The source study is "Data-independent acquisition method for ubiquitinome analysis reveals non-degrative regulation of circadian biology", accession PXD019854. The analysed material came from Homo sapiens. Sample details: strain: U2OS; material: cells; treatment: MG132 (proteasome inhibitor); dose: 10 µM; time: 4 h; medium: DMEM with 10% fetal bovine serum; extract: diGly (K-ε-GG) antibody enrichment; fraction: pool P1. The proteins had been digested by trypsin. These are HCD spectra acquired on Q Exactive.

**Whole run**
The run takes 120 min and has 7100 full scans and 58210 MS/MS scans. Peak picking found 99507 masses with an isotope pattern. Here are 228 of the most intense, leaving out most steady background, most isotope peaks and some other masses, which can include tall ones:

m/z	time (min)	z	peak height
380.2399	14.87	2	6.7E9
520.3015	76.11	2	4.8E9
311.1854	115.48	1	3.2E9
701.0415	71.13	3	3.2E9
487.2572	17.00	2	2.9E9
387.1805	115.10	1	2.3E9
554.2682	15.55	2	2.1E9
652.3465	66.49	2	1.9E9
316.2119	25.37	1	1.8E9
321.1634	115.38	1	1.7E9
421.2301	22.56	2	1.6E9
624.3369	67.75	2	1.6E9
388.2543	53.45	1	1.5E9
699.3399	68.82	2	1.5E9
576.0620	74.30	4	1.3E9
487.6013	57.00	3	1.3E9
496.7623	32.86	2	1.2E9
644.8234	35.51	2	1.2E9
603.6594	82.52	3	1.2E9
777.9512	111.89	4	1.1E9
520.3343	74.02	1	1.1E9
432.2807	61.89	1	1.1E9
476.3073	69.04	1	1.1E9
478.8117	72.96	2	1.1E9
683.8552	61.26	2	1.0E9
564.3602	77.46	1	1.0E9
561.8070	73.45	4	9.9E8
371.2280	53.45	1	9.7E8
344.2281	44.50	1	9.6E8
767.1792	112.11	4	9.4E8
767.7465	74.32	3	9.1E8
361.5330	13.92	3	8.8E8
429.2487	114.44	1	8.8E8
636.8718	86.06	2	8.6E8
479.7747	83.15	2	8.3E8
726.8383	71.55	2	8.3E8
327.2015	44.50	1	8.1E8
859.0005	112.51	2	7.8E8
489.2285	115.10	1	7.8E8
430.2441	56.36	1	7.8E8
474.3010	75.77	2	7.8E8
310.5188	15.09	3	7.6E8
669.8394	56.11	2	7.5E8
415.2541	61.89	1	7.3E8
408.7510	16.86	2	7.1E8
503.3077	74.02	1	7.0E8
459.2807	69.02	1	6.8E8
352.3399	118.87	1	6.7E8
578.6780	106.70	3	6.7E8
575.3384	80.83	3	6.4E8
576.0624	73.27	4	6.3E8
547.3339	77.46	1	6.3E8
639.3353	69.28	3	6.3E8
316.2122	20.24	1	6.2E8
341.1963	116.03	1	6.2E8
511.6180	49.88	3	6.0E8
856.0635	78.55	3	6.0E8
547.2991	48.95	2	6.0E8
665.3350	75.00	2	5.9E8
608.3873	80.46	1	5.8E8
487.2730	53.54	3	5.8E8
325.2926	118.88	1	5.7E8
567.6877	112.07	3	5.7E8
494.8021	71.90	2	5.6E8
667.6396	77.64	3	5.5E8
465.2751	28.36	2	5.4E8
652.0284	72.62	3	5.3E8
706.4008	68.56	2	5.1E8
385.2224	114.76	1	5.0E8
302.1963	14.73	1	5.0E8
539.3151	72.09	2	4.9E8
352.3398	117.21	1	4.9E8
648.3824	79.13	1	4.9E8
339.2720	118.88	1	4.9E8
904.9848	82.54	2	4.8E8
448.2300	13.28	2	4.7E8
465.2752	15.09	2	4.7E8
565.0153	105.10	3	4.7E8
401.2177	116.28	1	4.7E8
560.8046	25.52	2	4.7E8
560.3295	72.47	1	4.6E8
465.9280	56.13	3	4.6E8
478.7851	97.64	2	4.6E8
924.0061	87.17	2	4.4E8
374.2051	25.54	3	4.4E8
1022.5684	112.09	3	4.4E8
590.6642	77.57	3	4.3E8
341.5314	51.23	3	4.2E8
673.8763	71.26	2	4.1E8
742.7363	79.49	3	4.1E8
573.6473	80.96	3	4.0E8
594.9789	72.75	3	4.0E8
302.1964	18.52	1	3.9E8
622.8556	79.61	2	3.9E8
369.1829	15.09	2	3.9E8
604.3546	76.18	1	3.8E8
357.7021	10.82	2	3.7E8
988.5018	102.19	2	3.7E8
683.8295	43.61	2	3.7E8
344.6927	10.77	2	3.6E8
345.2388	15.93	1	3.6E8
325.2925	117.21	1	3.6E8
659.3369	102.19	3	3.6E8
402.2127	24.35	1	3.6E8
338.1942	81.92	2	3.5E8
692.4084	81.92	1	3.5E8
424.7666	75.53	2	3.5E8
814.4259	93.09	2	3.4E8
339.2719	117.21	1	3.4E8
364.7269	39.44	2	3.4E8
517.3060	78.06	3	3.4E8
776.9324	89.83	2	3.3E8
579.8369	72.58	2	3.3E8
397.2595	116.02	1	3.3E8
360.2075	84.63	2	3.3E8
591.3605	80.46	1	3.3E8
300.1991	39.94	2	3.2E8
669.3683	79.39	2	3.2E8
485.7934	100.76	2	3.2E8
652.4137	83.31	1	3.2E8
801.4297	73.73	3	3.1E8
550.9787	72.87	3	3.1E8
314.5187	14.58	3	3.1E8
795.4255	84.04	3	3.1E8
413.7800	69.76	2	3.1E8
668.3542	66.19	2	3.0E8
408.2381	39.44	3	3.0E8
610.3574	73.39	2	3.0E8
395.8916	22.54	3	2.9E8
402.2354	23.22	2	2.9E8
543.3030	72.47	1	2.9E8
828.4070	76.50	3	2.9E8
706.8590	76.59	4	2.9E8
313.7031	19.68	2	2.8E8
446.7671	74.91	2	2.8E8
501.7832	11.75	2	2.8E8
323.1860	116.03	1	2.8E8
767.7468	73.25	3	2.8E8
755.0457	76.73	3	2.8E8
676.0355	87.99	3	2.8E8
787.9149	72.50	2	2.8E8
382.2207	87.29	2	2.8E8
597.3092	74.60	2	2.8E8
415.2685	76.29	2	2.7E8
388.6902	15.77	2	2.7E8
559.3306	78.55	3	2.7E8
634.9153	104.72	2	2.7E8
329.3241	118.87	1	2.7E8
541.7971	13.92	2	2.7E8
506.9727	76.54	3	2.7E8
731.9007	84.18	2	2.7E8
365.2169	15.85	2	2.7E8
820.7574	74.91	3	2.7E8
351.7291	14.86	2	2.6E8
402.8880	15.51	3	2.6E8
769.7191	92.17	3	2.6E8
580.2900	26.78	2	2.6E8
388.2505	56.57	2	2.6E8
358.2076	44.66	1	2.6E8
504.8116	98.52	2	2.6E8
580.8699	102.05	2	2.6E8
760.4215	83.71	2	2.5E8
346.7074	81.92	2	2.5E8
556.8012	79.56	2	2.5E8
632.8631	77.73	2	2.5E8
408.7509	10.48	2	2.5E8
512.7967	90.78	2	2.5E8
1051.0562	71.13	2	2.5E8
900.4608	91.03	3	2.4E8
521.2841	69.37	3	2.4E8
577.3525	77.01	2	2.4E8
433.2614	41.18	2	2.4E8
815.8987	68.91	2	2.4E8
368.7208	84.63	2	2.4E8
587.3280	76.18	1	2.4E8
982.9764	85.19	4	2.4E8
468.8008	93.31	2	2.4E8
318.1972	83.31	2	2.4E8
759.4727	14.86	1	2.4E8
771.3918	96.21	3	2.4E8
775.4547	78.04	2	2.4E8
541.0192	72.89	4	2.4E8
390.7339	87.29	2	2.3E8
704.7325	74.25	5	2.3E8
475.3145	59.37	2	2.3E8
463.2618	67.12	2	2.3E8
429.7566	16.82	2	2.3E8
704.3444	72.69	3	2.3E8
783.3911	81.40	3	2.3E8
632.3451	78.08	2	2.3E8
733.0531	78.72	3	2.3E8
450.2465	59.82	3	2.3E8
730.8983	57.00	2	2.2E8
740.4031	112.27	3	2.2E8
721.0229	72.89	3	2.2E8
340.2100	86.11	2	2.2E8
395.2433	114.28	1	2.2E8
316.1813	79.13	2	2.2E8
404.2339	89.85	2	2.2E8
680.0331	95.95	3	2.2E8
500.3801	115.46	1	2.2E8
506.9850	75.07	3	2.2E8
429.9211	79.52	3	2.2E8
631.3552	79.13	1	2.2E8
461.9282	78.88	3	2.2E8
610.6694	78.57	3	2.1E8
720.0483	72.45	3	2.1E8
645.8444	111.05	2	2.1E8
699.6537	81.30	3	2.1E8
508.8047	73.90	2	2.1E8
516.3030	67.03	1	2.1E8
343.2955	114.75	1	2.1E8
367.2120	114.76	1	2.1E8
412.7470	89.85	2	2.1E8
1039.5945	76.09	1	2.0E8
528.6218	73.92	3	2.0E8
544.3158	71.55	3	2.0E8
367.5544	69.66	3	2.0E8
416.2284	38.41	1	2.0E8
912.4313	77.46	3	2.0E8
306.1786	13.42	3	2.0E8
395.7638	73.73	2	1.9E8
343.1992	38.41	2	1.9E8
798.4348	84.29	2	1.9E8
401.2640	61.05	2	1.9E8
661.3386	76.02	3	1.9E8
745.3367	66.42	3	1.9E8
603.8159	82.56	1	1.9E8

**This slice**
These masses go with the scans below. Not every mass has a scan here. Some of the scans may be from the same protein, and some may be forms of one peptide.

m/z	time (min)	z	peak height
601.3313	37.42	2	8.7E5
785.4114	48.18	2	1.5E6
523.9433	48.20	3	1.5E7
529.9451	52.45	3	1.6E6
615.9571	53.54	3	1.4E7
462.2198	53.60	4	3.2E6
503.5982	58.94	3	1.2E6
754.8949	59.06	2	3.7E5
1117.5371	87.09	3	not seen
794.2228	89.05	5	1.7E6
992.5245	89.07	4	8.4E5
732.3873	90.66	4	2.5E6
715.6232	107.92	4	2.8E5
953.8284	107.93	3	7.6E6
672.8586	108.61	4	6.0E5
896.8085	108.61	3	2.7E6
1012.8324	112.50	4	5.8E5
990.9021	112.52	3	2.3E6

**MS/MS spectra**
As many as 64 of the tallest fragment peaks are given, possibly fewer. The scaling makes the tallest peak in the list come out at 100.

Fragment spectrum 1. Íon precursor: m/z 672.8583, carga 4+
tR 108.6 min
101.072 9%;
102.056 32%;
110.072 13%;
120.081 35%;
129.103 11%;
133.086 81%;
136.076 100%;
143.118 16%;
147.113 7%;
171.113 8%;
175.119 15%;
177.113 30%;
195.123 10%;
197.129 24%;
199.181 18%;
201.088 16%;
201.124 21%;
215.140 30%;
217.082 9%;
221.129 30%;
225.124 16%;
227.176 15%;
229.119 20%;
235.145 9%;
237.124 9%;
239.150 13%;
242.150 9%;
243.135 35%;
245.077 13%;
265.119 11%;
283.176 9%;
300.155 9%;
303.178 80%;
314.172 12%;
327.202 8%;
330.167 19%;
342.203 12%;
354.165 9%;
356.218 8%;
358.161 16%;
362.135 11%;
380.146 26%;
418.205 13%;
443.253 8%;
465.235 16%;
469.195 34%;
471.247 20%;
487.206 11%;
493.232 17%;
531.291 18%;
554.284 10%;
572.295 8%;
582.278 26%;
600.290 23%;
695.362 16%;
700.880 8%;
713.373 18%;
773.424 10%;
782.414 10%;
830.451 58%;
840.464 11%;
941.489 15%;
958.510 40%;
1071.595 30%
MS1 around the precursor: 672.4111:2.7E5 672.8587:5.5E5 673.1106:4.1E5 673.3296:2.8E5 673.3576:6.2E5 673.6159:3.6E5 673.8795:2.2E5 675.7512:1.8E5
Identified fragments: Q immonium (101.072), a1+ (102.056), Y immonium (136.076), internal AV-CO (143.118), internal AV (171.113), y1+ (175.119), internal LI-CO (199.181), internal EA (201.088), internal DL-CO (201.124), a2+ (215.140), internal TD (217.082), b2-H2O+ (225.124), internal LI (227.176), internal DL (229.119), internal YT-CO (237.124), internal IQ (242.150), b2+ (243.135), internal ED (245.077), internal YT (265.119), internal EAV (300.155), y2+ (303.178), internal IEA (314.172), internal TDI (330.167), internal DLI (342.203), b3-H2O+ (354.165), internal IIE (356.218), internal LED (358.161), internal YTD-H2O (362.135), internal YTD (380.146), y3+ (418.205), internal TDII (443.253), b4-H2O+ (469.195), y7-NH3++ (471.247), b4+ (487.206), internal YTDI (493.232), y4+ (531.291), a5+ (572.295), b5-H2O+ (582.278), b5+ (600.290), b6-H2O+ (695.362), y11++ (700.880), b6+ (713.373), y5+ (773.424), y12++ (782.414), y6+ (830.451), y7-NH3+ (941.489), y7+ (958.510), y8+ (1071.595)
Shortlist:
  ELEDLIIEAVYTDIIQGK(+114.04)LDQR	99%
Source protein: COP9 signalosome complex subunit 7b (COPS7B, Q9H9Q2)

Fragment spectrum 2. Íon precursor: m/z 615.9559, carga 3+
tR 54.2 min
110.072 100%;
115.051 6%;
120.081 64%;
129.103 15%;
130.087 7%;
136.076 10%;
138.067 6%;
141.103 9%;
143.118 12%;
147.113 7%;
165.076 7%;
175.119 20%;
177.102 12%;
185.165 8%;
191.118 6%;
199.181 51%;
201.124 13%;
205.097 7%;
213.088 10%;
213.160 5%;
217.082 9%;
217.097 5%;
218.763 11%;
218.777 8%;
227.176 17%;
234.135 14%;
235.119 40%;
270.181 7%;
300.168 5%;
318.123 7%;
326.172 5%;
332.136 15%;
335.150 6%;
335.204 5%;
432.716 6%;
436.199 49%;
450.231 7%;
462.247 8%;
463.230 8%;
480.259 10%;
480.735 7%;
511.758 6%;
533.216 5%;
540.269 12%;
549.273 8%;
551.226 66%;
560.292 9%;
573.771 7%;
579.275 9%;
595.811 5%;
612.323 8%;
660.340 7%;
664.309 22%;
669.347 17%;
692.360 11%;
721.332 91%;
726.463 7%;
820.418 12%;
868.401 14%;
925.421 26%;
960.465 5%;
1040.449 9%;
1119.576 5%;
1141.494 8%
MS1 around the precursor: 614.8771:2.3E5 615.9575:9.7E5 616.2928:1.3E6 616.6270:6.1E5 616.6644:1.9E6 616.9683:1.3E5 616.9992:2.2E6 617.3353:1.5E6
Identified fragments: H immonium (110.072), F immonium (120.081), y1+ (175.119), internal GF-CO (177.102), internal GF (205.097), internal PD (213.088), internal TD (217.082), b2+ (235.119), y2-NH3+ (318.123), internal PDL (326.172), b3-H2O+ (332.136), y2+ (335.150), y3+ (436.199), b4+ (463.230), b8-H2O++ (480.735), y4-H2O+ (533.216), y4+ (551.226), y5+ (664.309), y6+ (721.332), y7+ (868.401), y8+ (925.421), y9+ (1040.449), y10+ (1141.494)
Shortlist:
  HPDLK(+114.04)TDGFGIDTC(+57.02)R	99%
Source protein: Calpain small subunit 1 (CAPNS1, P04632)

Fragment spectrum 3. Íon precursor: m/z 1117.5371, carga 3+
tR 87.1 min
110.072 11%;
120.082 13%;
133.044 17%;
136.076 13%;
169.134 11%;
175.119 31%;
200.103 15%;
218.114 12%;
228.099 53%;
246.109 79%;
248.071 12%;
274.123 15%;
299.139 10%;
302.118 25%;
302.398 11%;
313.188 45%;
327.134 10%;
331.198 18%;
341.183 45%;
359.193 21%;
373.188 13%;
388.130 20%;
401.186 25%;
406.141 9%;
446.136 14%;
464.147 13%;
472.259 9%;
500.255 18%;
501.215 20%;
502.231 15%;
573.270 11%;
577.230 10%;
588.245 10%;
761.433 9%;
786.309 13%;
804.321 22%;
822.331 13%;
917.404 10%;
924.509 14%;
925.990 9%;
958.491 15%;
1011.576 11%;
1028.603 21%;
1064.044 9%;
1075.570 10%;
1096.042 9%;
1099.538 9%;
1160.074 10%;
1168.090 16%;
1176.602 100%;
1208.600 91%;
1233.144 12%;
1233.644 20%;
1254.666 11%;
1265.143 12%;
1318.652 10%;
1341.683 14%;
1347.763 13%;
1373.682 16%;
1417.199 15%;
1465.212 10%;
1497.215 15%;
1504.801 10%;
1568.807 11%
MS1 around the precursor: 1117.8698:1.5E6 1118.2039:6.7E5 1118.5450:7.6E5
Identified fragments: H immonium (110.072), F immonium (120.082), C(cam) immonium (133.044), Y immonium (136.076), y1+ (175.119), internal AAG (200.103), a3+ (218.114), b3-H2O+ (228.099), b3+ (246.109), internal C(+57.02)S (248.071), internal IC(+57.02) (274.123), a4+ (331.198), b4-H2O+ (341.183), b4+ (359.193), internal PGAF (373.188), internal C(+57.02)SSE (464.147), b5-H2O+ (501.215), internal PGAFE (502.231), internal PGAFEA (573.270), b6-H2O+ (588.245), y6-CH4SO+ (761.433), b8-H2O+ (804.321), b8+ (822.331), b9-H2O+ (917.404), y8-CH4SO+ (1011.576), y18-CH4SO++ (1064.044), y8+ (1075.570), y18++ (1096.042), y20++ (1160.074), y21-CH4SO++ (1176.602), y21++ (1208.600), y22-CH4SO++ (1233.144), y22-CH4SO++ isotope (1233.644), y10-CH4SO+ (1254.666), y22++ (1265.143), y10+ (1318.652), y12-CH4SO+ (1504.801), y12+ (1568.807)
Shortlist:
  SGTIC(+57.02)SSELPGAFEAAGFHLNEHLYNM(+15.99)IIR	90%
Source protein: Calpain small subunit 1 (CAPNS1, P04632)

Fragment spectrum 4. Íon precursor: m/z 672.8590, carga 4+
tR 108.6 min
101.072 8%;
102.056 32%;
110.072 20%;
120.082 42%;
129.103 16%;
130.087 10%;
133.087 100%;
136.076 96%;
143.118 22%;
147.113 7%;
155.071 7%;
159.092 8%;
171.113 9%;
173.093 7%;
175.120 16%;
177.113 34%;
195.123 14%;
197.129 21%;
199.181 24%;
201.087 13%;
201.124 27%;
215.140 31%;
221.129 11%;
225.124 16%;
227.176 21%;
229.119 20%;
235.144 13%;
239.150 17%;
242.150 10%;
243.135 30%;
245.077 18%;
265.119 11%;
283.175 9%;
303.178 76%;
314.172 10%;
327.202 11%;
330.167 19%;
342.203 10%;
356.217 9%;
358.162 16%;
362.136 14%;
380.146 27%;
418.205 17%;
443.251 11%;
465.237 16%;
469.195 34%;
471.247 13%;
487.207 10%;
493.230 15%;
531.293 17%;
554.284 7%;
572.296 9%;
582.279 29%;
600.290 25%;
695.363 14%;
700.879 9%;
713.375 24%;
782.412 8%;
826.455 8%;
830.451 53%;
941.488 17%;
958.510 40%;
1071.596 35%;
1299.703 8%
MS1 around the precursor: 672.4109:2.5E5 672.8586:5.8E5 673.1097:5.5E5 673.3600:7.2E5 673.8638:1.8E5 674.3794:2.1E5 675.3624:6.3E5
The same precursor as scan 1 and at about the same time. Shared peaks include scan 1's y2+, y3+, y4+, y6+, y7+, y8+, y11++ and y12++.
Identified fragments: Q immonium (101.072), a1+ (102.056), Y immonium (136.076), internal AV-CO (143.118), internal AV (171.113), internal EA-CO (173.093), y1+ (175.120), internal LI-CO (199.181), internal EA (201.087), internal DL-CO (201.124), a2+ (215.140), b2-H2O+ (225.124), internal LI (227.176), internal DL (229.119), internal IQ (242.150), b2+ (243.135), internal ED (245.077), internal YT (265.119), y2+ (303.178), internal IEA (314.172), internal TDI (330.167), internal DLI (342.203), internal IIE (356.217), internal LED (358.162), internal YTD-H2O (362.136), internal YTD (380.146), y3+ (418.205), internal TDII (443.251), b4-H2O+ (469.195), y7-NH3++ (471.247), b4+ (487.207), internal YTDI (493.230), y4+ (531.293), a5+ (572.296), b5-H2O+ (582.279), b5+ (600.290), b6-H2O+ (695.363), y11++ (700.879), b6+ (713.375), y12++ (782.412), b7+ (826.455), y6+ (830.451), y7-NH3+ (941.488), y7+ (958.510), y8+ (1071.596), y10+ (1299.703)
Shortlist:
  ELEDLIIEAVYTDIIQGK(+114.04)LDQR	99%
Source protein: COP9 signalosome complex subunit 7b (COPS7B, Q9H9Q2)

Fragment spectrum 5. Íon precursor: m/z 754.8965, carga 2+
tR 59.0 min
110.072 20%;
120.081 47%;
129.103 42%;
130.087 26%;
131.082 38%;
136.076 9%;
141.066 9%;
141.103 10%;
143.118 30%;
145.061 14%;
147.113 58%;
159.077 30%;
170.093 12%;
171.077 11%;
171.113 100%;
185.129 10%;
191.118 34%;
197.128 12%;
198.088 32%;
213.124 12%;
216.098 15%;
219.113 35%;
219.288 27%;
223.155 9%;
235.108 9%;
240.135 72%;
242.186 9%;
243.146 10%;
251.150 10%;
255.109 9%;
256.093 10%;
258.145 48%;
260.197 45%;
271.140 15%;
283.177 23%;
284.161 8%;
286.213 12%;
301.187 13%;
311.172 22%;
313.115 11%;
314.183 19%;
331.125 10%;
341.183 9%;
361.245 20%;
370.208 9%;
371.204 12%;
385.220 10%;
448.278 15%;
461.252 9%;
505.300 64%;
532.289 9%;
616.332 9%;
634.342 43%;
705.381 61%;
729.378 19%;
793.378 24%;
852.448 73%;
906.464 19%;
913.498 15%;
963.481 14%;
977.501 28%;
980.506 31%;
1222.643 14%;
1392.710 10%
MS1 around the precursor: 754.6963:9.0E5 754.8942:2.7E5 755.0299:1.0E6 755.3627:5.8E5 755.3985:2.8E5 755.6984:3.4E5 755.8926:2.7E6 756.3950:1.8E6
Identified fragments: F immonium (120.081), y1-H2O+ (129.103), y1-NH3+ (130.087), y1+ (147.113), a2+ (191.118), b2+ (219.113), y2-H2O+ (242.186), y2+ (260.197), internal AK(+114.04)A (385.220), internal FAK(+114.04) (461.252), b4+ (532.289), y7-CH4SO+ (729.378), y7+ (793.378), y8+ (906.464), y9-CH4SO+ (913.498), y9+ (977.501)
Shortlist:
  AFAK(+114.04)ALGVM(+15.99)DDLK	99%
Source protein: Alpha-1,3-mannosyl-glycoprotein 2-beta-N-acetylglucosaminyltransferase (MGAT1, P26572)

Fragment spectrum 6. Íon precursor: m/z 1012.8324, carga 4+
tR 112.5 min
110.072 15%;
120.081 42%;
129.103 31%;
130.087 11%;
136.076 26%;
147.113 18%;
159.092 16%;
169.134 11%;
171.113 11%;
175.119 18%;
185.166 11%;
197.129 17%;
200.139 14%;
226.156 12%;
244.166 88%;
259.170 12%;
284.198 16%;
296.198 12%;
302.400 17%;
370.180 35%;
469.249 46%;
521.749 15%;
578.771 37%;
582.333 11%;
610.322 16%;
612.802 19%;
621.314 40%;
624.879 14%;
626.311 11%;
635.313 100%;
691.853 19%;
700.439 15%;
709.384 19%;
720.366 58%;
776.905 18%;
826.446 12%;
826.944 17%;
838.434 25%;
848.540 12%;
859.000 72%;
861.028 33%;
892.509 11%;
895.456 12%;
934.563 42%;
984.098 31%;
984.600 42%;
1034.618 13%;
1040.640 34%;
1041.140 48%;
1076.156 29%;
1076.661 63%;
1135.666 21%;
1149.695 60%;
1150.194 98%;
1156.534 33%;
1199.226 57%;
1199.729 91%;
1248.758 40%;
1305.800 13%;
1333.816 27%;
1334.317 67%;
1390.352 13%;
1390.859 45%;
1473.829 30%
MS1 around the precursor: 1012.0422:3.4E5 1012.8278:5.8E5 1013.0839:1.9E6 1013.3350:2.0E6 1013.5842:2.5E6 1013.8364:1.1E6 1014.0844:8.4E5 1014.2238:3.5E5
Identified fragments: F immonium (120.081), a2+ (169.134), y1+ (175.119), b2+ (197.129), internal ILG (284.198), b3+ (296.198), b6+ (610.322), y6+ (700.439), b7+ (709.384), b8+ (838.434), y16++ (861.028), b9+ (895.456), y17++ (934.563), y18++ (984.098), y18++ isotope (984.600), y19++ (1040.640), y19++ isotope (1041.140), y20++ (1076.156), y20++ isotope (1076.661), y21++ (1149.695), y21++ isotope (1150.194), b11+ (1156.534), y22++ (1199.226), y22++ isotope (1199.729), y23++ (1248.758), y25++ (1333.816), y25++ isotope (1334.317), y26++ (1390.352)
Shortlist:
  VPVGQEVEGM(+15.99)NILGLVVFAIVFGVALRKLGPEGELLIR	85%
  PVVGQEVEGM(+15.99)NILGLVVFAIVFGVALRKLGPEGELLIR	10%
Source protein: Neutral amino acid transporter B(0) (SLC1A5, Q15758)

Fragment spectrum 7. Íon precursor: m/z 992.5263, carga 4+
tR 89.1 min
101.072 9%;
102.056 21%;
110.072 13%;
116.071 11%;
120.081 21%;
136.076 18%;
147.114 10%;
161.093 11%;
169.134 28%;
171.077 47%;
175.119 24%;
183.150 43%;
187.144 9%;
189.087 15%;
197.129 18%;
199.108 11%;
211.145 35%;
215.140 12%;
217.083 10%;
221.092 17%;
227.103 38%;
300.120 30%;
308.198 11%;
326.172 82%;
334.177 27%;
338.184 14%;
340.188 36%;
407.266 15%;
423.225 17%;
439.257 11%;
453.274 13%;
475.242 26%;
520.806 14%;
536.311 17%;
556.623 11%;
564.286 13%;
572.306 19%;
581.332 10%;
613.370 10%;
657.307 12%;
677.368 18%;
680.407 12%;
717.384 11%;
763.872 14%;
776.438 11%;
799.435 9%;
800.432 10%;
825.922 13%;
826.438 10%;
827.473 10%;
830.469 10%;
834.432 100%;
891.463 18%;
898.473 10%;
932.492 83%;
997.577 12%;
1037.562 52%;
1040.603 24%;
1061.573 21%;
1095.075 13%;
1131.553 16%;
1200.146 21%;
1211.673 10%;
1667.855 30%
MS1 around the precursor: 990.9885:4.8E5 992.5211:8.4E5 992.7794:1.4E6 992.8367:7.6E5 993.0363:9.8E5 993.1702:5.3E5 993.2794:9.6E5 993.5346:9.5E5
Identified fragments: Q immonium (101.072), E immonium (102.056), H immonium (110.072), Y immonium (136.076), a2+ (161.093), internal PV-CO (169.134), b2-H2O+ (171.077), y1+ (175.119), internal LP-CO (183.150), b2+ (189.087), internal PV (197.129), internal PT (199.108), internal LP (211.145), internal SE (217.083), internal EP (227.103), b3-H2O+ (300.120), internal PLP (308.198), internal PLD (326.172), y2+ (338.184), internal PEL (340.188), internal PLPV (407.266), internal PLDP (423.225), internal LPLD (439.257), internal PELI (453.274), y3+ (475.242), y7++ (520.806), internal PLDPL (536.311), y13+++ (556.623), internal K(+114.04)SEL (572.306), internal PELIQ (581.332), b6+ (657.307), y4+ (717.384), y20+++ (800.432), y13-NH3++ (825.922), y5+ (830.469), y13++ (834.432), y15++ (932.492), y17++ (1037.562), y7+ (1040.603), y18++ (1095.075), y20++ (1200.146), y9+ (1211.673), y13+ (1667.855)
Shortlist:
  STEPELIQVK(+114.04)SELPLDPLPVPTEEGNPLLK(+114.04)HYR	35%
Source protein: Neutral amino acid transporter B(0) (SLC1A5, Q15758), if the peptide is right

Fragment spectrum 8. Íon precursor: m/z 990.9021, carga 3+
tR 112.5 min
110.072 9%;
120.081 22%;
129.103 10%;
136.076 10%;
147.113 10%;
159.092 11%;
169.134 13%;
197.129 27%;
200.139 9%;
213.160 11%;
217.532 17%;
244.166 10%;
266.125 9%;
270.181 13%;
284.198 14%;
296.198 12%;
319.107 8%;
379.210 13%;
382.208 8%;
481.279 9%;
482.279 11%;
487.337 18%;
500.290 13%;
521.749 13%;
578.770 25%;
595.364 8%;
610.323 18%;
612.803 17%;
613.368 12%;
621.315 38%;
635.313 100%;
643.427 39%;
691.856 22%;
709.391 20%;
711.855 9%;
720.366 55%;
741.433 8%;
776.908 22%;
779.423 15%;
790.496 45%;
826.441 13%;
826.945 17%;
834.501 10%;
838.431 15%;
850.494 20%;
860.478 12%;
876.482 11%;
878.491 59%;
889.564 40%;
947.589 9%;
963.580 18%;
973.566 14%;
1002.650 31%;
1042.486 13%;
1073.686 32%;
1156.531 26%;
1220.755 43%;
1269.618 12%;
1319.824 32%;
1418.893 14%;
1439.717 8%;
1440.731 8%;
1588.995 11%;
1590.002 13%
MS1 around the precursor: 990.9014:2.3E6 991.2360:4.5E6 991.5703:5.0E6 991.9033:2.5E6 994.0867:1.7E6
Identified fragments: F immonium (120.081), y1-H2O+ (129.103), y1+ (147.113), a2+ (169.134), b2+ (197.129), y3-NH3++ (200.139), internal LV (213.160), internal GLV (270.181), internal ILG (284.198), b3+ (296.198), internal GM(+15.99)N (319.107), b5+ (481.279), y4+ (487.337), b6+ (610.323), y6+ (643.427), b7+ (709.391), y7+ (790.496), b8+ (838.431), y8+ (889.564), y9+ (1002.650), b10+ (1042.486), y10+ (1073.686), b11+ (1156.531), y11+ (1220.755), b12+ (1269.618), y12+ (1319.824), y13+ (1418.893), b14+ (1439.717), b14+ isotope (1440.731), y15+ (1588.995), y15+ isotope (1590.002)
Shortlist:
  PVVGQEVEGM(+15.99)NILGLVVFAIVFGVALRK	65%
  VPVGQEVEGM(+15.99)NILGLVVFAIVFGVALRK	10%

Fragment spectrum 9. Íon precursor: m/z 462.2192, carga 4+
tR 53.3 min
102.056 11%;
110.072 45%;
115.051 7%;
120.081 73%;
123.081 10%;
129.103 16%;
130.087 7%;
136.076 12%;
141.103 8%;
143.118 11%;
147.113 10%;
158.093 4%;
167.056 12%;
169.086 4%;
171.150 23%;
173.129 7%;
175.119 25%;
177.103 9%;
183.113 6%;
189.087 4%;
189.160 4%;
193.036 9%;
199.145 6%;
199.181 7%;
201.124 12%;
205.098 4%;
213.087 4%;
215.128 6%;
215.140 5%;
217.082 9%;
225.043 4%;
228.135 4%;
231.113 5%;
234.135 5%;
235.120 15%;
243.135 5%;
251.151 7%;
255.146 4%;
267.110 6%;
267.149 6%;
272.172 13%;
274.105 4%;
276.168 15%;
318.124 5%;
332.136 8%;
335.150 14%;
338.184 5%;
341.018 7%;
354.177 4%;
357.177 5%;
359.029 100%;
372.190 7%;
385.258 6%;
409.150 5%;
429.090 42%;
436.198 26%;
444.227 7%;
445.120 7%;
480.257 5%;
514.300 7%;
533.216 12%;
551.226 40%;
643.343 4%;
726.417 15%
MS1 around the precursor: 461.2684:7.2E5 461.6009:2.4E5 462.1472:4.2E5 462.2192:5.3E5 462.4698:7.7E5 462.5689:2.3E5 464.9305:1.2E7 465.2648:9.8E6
The same neutral mass as scan 2, in a different charge state. Shared peaks include scan 2's b2+, y1+, y2+, y3+ and y4+.
Identified fragments: H immonium (110.072), F immonium (120.081), y1-NH3+ (158.093), y1+ (175.119), b2+ (235.120), y4-H2O++ (267.110), internal TDG (274.105), y2-NH3+ (318.124), b3-H2O+ (332.136), y2+ (335.150), y3+ (436.198), y4-H2O+ (533.216), y4+ (551.226)
Shortlist:
  HPDLK(+114.04)TDGFGIDTC(+57.02)R	90%
Source protein: Calpain small subunit 1 (CAPNS1, P04632)

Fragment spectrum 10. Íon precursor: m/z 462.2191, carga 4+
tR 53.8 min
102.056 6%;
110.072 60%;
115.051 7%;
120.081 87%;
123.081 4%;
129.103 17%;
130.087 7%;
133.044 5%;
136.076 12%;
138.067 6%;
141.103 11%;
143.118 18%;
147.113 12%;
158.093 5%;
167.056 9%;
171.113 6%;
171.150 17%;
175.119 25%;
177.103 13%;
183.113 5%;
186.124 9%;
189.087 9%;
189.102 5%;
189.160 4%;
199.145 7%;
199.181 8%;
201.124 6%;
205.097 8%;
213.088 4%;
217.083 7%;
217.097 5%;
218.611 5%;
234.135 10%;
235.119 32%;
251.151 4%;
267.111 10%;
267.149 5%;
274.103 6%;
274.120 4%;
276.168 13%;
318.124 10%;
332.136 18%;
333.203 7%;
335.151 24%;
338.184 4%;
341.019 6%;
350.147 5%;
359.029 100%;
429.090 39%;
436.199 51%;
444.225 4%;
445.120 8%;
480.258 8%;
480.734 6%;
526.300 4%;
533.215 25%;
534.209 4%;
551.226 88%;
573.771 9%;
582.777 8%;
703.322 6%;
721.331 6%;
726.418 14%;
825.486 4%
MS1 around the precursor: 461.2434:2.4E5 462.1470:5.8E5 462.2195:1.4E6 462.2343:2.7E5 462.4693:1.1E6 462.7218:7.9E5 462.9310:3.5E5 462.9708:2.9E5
Same precursor as scan 9. The peaks in common include that scan's b2+, y1+, y2+, y3+ and y4+.
Identified fragments: H immonium (110.072), F immonium (120.081), C(cam) immonium (133.044), internal GI-CO (143.118), y1-NH3+ (158.093), internal GI (171.113), y1+ (175.119), internal GF-CO (177.103), internal TD-CO (189.087), internal GF (205.097), internal PD (213.088), internal TD (217.083), b2+ (235.119), y4-H2O++ (267.111), internal TDG (274.103), y2-NH3+ (318.124), b3-H2O+ (332.136), y2+ (335.151), b3+ (350.147), y3+ (436.199), b8-H2O++ (480.734), y4-H2O+ (533.215), y4+ (551.226), b10-H2O++ (582.777), y6-H2O+ (703.322), y6+ (721.331)
Shortlist:
  HPDLK(+114.04)TDGFGIDTC(+57.02)R	99%
Source protein: Calpain small subunit 1 (CAPNS1, P04632)

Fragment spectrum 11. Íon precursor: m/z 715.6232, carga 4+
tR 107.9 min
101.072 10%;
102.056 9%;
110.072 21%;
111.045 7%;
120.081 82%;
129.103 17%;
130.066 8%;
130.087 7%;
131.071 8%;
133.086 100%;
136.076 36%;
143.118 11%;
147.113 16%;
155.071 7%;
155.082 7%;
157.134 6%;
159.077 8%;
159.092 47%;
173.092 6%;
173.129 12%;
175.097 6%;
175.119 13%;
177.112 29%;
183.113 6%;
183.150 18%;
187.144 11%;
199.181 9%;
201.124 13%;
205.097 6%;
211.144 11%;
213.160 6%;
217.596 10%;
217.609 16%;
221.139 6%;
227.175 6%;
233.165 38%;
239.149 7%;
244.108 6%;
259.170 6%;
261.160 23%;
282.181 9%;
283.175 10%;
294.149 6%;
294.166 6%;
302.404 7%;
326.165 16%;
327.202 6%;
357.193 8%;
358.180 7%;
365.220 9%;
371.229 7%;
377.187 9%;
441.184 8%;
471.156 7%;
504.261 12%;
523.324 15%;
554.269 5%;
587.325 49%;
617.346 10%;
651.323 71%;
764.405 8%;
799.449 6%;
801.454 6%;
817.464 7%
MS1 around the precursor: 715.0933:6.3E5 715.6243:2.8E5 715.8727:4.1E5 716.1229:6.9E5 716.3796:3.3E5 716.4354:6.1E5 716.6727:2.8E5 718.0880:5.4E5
Identified fragments: F immonium (120.081), y1-H2O+ (129.103), y1-NH3+ (130.087), y1+ (147.113), W immonium (159.092), a2+ (233.165), b2+ (261.160), internal PLA (282.181), y2+ (294.149), y5-CH4SO++ (294.166), y5++ (326.165), internal LWG (357.193), internal PLM(+15.99) (358.180), internal GIVT (371.229), y3-CH4SO+ (377.187), y3+ (441.184), b4+ (504.261), y4+ (554.269), y5-CH4SO+ (587.325), b5+ (617.346), y5+ (651.323), y6+ (764.405), b7-H2O+ (799.449), y7-CH4SO+ (801.454), b7+ (817.464)
Shortlist:
  FLWGIVTPLATAFGTSSSSATLPLM(+15.99)M(+15.99)K	90%
Source protein: Neutral amino acid transporter B(0) (SLC1A5, Q15758)

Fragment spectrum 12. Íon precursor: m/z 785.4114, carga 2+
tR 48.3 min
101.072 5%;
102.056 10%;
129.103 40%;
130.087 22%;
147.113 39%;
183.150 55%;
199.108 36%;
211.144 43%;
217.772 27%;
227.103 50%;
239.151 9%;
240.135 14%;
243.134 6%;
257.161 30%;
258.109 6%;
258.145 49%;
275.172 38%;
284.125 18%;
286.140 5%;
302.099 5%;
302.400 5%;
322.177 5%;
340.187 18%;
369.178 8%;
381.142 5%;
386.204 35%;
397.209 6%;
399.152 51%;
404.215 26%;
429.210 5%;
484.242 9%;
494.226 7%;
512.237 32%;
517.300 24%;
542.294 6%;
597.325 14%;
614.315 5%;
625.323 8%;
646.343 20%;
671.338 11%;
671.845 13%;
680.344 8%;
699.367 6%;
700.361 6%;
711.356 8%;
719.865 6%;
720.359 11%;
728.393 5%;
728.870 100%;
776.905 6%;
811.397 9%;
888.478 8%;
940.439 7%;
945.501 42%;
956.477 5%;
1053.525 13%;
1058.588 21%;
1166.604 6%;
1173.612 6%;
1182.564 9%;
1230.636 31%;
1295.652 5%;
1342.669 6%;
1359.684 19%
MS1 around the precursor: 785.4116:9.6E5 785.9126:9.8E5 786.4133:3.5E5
Identified fragments: Q immonium (101.072), E immonium (102.056), y1-H2O+ (129.103), y1-NH3+ (130.087), y1+ (147.113), a2+ (183.150), internal PE-CO (199.108), b2+ (211.144), internal PE (227.103), internal EI (243.134), y2-H2O+ (257.161), internal EQ (258.109), y2-NH3+ (258.145), y2+ (275.172), internal PEG (284.125), internal GDL (286.140), internal EGD (302.099), b3-H2O+ (322.177), b3+ (340.187), y3-H2O+ (386.204), b4+ (397.209), internal PEGD (399.152), y3+ (404.215), internal GK(+114.04)E (429.210), a5+ (484.242), b5-H2O+ (494.226), b5+ (512.237), y4+ (517.300), internal LGK(+114.04)E (542.294), a6+ (597.325), internal K(+114.04)EIE (614.315), b6+ (625.323), y5+ (646.343), y11-H2O++ (671.338), y11-H2O++ isotope (671.845), y11++ (680.344), y12-H2O++ (719.865), y12-NH3++ (720.359), y12++ (728.870), prec-NH3++ (776.905), y6+ (888.478), y7+ (945.501), b9+ (1053.525), y8+ (1058.588), b10+ (1166.604), y9+ (1173.612), y10+ (1230.636), b11+ (1295.652), y11+ (1359.684)
Shortlist:
  LPEGDLGK(+114.04)EIEQK	99%
Source protein: Eukaryotic translation initiation factor 5A-1 (EIF5A, P63241) (or a close relative)

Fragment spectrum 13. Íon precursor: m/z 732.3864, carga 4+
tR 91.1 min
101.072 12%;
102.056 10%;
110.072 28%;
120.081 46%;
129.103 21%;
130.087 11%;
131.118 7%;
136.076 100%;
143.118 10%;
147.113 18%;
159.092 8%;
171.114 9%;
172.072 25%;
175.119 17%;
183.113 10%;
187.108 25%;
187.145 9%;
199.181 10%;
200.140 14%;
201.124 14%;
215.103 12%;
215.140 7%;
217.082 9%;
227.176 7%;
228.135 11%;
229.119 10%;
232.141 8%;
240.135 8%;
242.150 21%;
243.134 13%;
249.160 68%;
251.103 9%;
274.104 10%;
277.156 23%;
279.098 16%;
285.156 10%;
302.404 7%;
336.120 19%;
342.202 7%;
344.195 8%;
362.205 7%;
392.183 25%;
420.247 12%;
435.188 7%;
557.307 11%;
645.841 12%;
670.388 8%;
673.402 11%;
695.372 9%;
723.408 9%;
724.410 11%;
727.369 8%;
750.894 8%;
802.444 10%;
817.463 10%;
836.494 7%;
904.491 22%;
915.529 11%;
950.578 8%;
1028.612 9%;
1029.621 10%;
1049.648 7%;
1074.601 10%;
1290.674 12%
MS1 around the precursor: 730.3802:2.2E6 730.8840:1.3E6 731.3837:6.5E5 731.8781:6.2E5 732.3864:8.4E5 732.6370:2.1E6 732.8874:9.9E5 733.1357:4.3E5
Identified fragments: Q immonium (101.072), E immonium (102.056), H immonium (110.072), F immonium (120.081), y1-H2O+ (129.103), y1-NH3+ (130.087), Y immonium (136.076), internal GL-CO (143.118), y1+ (147.113), internal GL (171.114), internal LS-H2O (183.113), internal VS (187.108), internal LL-CO (199.181), internal QV-CO (200.140), internal LS (201.124), internal DV (215.103), internal SE (217.082), internal LL (227.176), internal QV (228.135), internal VE (229.119), internal LQ (242.150), a2+ (249.160), internal YD-CO (251.103), internal SEG (274.104), b2+ (277.156), internal YD (279.098), internal TK(+114.04) (344.195), b3+ (392.183), y4+ (420.247), y5+ (557.307), y12++ (645.841), y6+ (670.388), y13++ (695.372), y14-NH3++ (750.894), y7+ (817.463), y8+ (904.491), y10+ (1074.601), y12+ (1290.674)
Shortlist:
  LYDVETK(+114.04)YGLLQVSEGLSFLHSSVK	90%
Source protein: SCY1-like protein 2 (SCYL2, Q6P3W7)

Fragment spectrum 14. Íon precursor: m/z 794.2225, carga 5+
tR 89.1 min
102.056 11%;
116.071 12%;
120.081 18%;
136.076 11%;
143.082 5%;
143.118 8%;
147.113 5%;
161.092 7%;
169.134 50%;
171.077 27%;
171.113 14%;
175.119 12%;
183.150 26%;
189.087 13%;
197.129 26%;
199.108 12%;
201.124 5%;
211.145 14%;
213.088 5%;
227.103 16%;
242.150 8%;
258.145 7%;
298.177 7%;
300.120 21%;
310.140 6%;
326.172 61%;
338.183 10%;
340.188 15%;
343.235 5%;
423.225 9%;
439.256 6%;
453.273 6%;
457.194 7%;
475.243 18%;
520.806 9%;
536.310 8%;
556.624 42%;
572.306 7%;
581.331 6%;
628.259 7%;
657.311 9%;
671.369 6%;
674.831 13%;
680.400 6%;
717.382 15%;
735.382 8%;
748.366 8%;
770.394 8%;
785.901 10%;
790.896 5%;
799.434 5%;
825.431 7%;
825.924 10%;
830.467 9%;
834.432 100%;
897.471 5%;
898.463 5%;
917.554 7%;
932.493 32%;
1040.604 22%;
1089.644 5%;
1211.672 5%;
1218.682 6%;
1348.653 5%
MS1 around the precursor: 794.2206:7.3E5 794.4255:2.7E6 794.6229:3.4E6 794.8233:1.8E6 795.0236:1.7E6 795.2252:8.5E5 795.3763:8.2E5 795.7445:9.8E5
Identified fragments: E immonium (102.056), Y immonium (136.076), a2+ (161.092), internal PV-CO (169.134), b2-H2O+ (171.077), internal PT-CO (171.113), y1+ (175.119), internal LP-CO (183.150), b2+ (189.087), internal PV (197.129), internal PT (199.108), internal LP (211.145), internal DP (213.088), internal EP (227.103), internal IQ (242.150), internal VPT (298.177), b3-H2O+ (300.120), internal PLD (326.172), y2+ (338.183), internal PEL (340.188), internal PLDP (423.225), internal LPLD (439.256), internal PELI (453.273), internal TEPE (457.194), y3+ (475.243), y7++ (520.806), internal PLDPL (536.310), y13+++ (556.624), internal K(+114.04)SEL (572.306), internal PELIQ (581.331), internal PTEEGN (628.259), b6+ (657.311), internal PELIQV (680.400), y4+ (717.382), y11++ (735.382), b7+ (770.394), y12++ (785.901), y13-H2O++ (825.431), y13-NH3++ (825.924), y5+ (830.467), y13++ (834.432), b8+ (898.463), y15++ (932.493), y7+ (1040.604), y9+ (1211.672)
Shortlist:
  STEPELIQVK(+114.04)SELPLDPLPVPTEEGNPLLK(+114.04)HYR	35%
Source protein: Neutral amino acid transporter B(0) (SLC1A5, Q15758), if the peptide is right

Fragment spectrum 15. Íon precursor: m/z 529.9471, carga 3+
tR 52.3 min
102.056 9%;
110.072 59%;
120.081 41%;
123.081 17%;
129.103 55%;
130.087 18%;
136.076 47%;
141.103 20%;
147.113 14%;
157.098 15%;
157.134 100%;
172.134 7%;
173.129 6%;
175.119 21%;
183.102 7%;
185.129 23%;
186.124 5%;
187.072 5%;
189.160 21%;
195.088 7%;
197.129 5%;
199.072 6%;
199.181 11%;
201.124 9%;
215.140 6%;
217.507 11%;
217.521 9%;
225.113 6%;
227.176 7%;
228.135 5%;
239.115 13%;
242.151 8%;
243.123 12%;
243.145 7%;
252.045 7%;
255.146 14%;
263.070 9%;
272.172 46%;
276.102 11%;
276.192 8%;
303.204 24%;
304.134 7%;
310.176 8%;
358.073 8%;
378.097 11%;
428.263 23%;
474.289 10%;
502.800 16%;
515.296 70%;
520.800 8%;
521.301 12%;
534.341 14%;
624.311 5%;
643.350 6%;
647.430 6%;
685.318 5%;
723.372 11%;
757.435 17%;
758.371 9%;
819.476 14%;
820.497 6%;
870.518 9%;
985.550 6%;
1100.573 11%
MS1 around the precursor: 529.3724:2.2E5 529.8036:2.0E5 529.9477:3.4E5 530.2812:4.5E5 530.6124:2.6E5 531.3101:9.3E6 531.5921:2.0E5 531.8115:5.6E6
Identified fragments: a2+ (157.134), y1+ (175.119), b2+ (185.129), y3++ (186.124), b3+ (242.151), y2-NH3+ (255.146), y2+ (272.172), internal GVM(+15.99) (304.134), internal M(+15.99)DD (378.097), y4+ (428.263), y5+ (515.296), y10++ (624.311), y6+ (757.435), y7+ (870.518), y8+ (985.550), y9+ (1100.573)
Shortlist:
  ALGVM(+15.99)DDLK(+114.04)SGVPR	90%
Source protein: Alpha-1,3-mannosyl-glycoprotein 2-beta-N-acetylglucosaminyltransferase (MGAT1, P26572)

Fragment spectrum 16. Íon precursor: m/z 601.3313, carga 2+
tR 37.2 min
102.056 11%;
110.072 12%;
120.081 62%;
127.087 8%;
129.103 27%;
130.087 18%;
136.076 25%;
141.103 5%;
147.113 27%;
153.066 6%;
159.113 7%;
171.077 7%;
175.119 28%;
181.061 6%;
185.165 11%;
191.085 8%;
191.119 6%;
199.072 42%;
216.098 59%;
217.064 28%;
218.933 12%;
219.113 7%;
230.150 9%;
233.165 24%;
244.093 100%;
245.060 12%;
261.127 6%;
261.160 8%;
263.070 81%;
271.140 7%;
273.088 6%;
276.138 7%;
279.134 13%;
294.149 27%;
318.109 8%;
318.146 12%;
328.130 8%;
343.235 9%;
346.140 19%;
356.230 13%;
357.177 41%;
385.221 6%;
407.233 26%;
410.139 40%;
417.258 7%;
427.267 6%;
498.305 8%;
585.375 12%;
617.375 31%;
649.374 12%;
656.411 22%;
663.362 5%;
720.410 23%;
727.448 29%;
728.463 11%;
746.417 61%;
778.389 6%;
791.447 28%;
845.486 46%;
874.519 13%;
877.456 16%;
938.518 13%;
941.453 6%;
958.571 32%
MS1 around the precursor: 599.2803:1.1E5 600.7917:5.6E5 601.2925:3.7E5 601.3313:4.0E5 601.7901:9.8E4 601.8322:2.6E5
Identified fragments: y1+ (175.119), a2+ (216.098), b2+ (244.093), b3+ (357.177), y2+ (417.258), y4+ (617.375), y6+ (845.486), y7+ (958.571)
Shortlist:
  DQIIDSLK(+114.04)R	70%
Source protein: SCY1-like protein 2 (SCYL2, Q6P3W7), if the peptide is right

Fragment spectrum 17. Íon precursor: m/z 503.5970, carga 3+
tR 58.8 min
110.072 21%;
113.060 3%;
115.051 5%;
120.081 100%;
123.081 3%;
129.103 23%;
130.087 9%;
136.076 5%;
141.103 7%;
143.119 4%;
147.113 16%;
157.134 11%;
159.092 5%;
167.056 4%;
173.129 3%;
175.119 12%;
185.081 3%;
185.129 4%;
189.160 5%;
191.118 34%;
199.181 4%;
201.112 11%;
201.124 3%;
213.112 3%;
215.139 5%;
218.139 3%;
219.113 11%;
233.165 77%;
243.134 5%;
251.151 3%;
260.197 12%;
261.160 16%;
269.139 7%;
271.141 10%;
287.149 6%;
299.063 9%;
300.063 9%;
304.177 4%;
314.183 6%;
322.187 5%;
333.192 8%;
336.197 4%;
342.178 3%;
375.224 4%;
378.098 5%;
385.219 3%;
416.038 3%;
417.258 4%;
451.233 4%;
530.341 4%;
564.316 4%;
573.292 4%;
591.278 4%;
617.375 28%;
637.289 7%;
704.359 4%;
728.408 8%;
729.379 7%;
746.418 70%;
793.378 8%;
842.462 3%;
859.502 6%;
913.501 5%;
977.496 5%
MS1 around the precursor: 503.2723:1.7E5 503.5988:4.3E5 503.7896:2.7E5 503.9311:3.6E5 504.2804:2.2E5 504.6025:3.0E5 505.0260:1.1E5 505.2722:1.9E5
The same neutral mass as scan 5, in a different charge state and at about the same time. Recurring here: scan 5's b2+, y1+, y2+, y7+ and y9+.
Identified fragments: F immonium (120.081), y1-H2O+ (129.103), y1-NH3+ (130.087), y1+ (147.113), a2+ (191.118), b2+ (219.113), y2+ (260.197), y3+ (375.224), internal M(+15.99)DD (378.098), internal AK(+114.04)A (385.219), y5-CH4SO+ (573.292), y5+ (637.289), y7-CH4SO+ (729.379), y7+ (793.378), y8-CH4SO+ (842.462), y9-CH4SO+ (913.501), y9+ (977.496)
Shortlist:
  AFAK(+114.04)ALGVM(+15.99)DDLK	99%
Source protein: Alpha-1,3-mannosyl-glycoprotein 2-beta-N-acetylglucosaminyltransferase (MGAT1, P26572)

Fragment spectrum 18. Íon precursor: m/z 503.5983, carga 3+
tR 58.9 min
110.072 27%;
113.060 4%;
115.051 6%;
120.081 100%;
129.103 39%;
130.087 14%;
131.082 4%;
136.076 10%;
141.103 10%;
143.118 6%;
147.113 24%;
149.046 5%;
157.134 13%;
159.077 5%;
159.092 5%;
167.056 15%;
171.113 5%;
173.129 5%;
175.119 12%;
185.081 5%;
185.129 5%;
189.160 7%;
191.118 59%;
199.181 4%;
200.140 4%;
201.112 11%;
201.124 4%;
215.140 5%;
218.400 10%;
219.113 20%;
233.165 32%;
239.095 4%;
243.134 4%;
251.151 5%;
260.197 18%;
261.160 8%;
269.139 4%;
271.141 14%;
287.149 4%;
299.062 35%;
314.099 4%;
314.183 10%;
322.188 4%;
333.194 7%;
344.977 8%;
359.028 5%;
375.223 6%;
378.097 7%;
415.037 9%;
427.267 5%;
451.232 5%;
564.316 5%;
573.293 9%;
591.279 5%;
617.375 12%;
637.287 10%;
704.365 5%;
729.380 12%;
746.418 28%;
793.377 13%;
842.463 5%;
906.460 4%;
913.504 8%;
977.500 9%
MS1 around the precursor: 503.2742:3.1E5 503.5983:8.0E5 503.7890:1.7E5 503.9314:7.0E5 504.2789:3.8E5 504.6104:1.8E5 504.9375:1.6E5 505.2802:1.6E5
The same precursor as scan 17 and at about the same time. Recurring here: that scan's b2+, y1+, y2+, y3+, y5+, y7+ and y9+.
Identified fragments: F immonium (120.081), y1-H2O+ (129.103), y1-NH3+ (130.087), y1+ (147.113), a2+ (191.118), b2+ (219.113), y2+ (260.197), y3+ (375.223), internal M(+15.99)DD (378.097), internal K(+114.04)AL (427.267), y5-CH4SO+ (573.293), y5+ (637.287), y7-CH4SO+ (729.380), y7+ (793.377), y8-CH4SO+ (842.463), y8+ (906.460), y9-CH4SO+ (913.504), y9+ (977.500)
Shortlist:
  AFAK(+114.04)ALGVM(+15.99)DDLK	99%
Source protein: Alpha-1,3-mannosyl-glycoprotein 2-beta-N-acetylglucosaminyltransferase (MGAT1, P26572)

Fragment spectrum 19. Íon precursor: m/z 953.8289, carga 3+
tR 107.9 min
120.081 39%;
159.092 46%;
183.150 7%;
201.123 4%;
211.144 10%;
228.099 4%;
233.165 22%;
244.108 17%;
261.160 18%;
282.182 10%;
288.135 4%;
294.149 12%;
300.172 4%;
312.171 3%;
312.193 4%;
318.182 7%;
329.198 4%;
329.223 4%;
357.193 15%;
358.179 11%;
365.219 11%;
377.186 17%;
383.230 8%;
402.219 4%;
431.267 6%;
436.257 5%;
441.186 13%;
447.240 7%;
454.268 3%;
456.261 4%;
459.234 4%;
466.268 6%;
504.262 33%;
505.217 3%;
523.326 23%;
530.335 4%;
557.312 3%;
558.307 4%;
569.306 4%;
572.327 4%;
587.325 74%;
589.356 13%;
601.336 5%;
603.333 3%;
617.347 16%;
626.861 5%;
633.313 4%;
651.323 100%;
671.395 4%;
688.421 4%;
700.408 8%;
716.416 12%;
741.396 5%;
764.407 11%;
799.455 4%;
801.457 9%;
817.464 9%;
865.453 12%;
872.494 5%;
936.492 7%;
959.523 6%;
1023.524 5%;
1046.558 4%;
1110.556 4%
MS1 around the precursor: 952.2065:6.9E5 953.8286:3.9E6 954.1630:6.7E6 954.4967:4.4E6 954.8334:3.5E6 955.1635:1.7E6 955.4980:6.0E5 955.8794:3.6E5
Same neutral mass as scan 11, in a different charge state and at about the same time. Shared peaks include scan 11's b2+, b4+, b5+, b7+, y2+, y3+, y5+ and y6+.
Identified fragments: F immonium (120.081), W immonium (159.092), internal PL-CO (183.150), internal VT (201.123), internal PL (211.144), a2+ (233.165), internal WG (244.108), b2+ (261.160), internal PLA (282.182), y2+ (294.149), internal LW (300.172), internal TPL (312.193), internal LWG (357.193), internal PLM(+15.99) (358.179), y3-CH4SO+ (377.186), internal TPLA (383.230), y3+ (441.186), b3+ (447.240), internal PLATA (454.268), internal WGIV (456.261), b4+ (504.262), internal PLM(+15.99)M(+15.99) (505.217), y5-CH4SO+ (587.325), a5+ (589.356), internal PLATAF (601.336), b5+ (617.347), y5+ (651.323), a6+ (688.421), y6-CH4SO+ (700.408), b6+ (716.416), y6+ (764.407), b7-H2O+ (799.455), y7-CH4SO+ (801.457), b7+ (817.464), y7+ (865.453), y8-CH4SO+ (872.494), y8+ (936.492), y9-CH4SO+ (959.523), y9+ (1023.524), y10-CH4SO+ (1046.558), y10+ (1110.556)
Shortlist:
  FLWGIVTPLATAFGTSSSSATLPLM(+15.99)M(+15.99)K	99%
Source protein: Neutral amino acid transporter B(0) (SLC1A5, Q15758)

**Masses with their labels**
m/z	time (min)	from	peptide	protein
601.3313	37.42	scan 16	DQIIDSLK(+114.04)R (uncertain)	SCYL2, if the peptide is right
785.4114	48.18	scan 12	LPEGDLGK(+114.04)EIEQK	EIF5A (or a close relative)
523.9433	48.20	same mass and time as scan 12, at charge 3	LPEGDLGK(+114.04)EIEQK	EIF5A (or a close relative)
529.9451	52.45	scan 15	ALGVM(+15.99)DDLK(+114.04)SGVPR	MGAT1
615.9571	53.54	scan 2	HPDLK(+114.04)TDGFGIDTC(+57.02)R	CAPNS1
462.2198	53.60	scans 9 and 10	HPDLK(+114.04)TDGFGIDTC(+57.02)R	CAPNS1
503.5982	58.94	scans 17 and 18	AFAK(+114.04)ALGVM(+15.99)DDLK	MGAT1
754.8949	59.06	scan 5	AFAK(+114.04)ALGVM(+15.99)DDLK	MGAT1
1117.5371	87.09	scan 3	SGTIC(+57.02)SSELPGAFEAAGFHLNEHLYNM(+15.99)IIR	CAPNS1
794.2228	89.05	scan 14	STEPELIQVK(+114.04)SELPLDPLPVPTEEGNPLLK(+114.04)HYR (only a guess)	SLC1A5, if the peptide is right
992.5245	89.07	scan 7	STEPELIQVK(+114.04)SELPLDPLPVPTEEGNPLLK(+114.04)HYR (only a guess)	SLC1A5, if the peptide is right
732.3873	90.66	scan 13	LYDVETK(+114.04)YGLLQVSEGLSFLHSSVK	SCYL2
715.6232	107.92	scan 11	FLWGIVTPLATAFGTSSSSATLPLM(+15.99)M(+15.99)K	SLC1A5
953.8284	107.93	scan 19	FLWGIVTPLATAFGTSSSSATLPLM(+15.99)M(+15.99)K	SLC1A5
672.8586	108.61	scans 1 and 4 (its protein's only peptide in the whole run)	ELEDLIIEAVYTDIIQGK(+114.04)LDQR	COPS7B (rests on one peptide)
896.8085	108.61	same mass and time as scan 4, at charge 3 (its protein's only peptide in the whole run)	ELEDLIIEAVYTDIIQGK(+114.04)LDQR	COPS7B (rests on one peptide)
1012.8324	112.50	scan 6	VPVGQEVEGM(+15.99)NILGLVVFAIVFGVALRKLGPEGELLIR	SLC1A5
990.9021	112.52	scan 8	PVVGQEVEGM(+15.99)NILGLVVFAIVFGVALRK (uncertain)	-

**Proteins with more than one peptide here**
- Scans 2, 3, 9 and 10: 2 peptides of Calpain small subunit 1 (CAPNS1, P04632). These scans cover residues 131-145 and 186-215 of its 268 residues.
- Scans 5, 15, 17 and 18: 2 peptides of Alpha-1,3-mannosyl-glycoprotein 2-beta-N-acetylglucosaminyltransferase (MGAT1, P26572). These scans cover residues 396-413 of its 445 residues.
- Scans 6, 11 and 19: 2 peptides of Neutral amino acid transporter B(0) (SLC1A5, Q15758). These scans cover residues 220-257 and 336-362 of its 541 residues. Scans 7 and 14 may belong here too.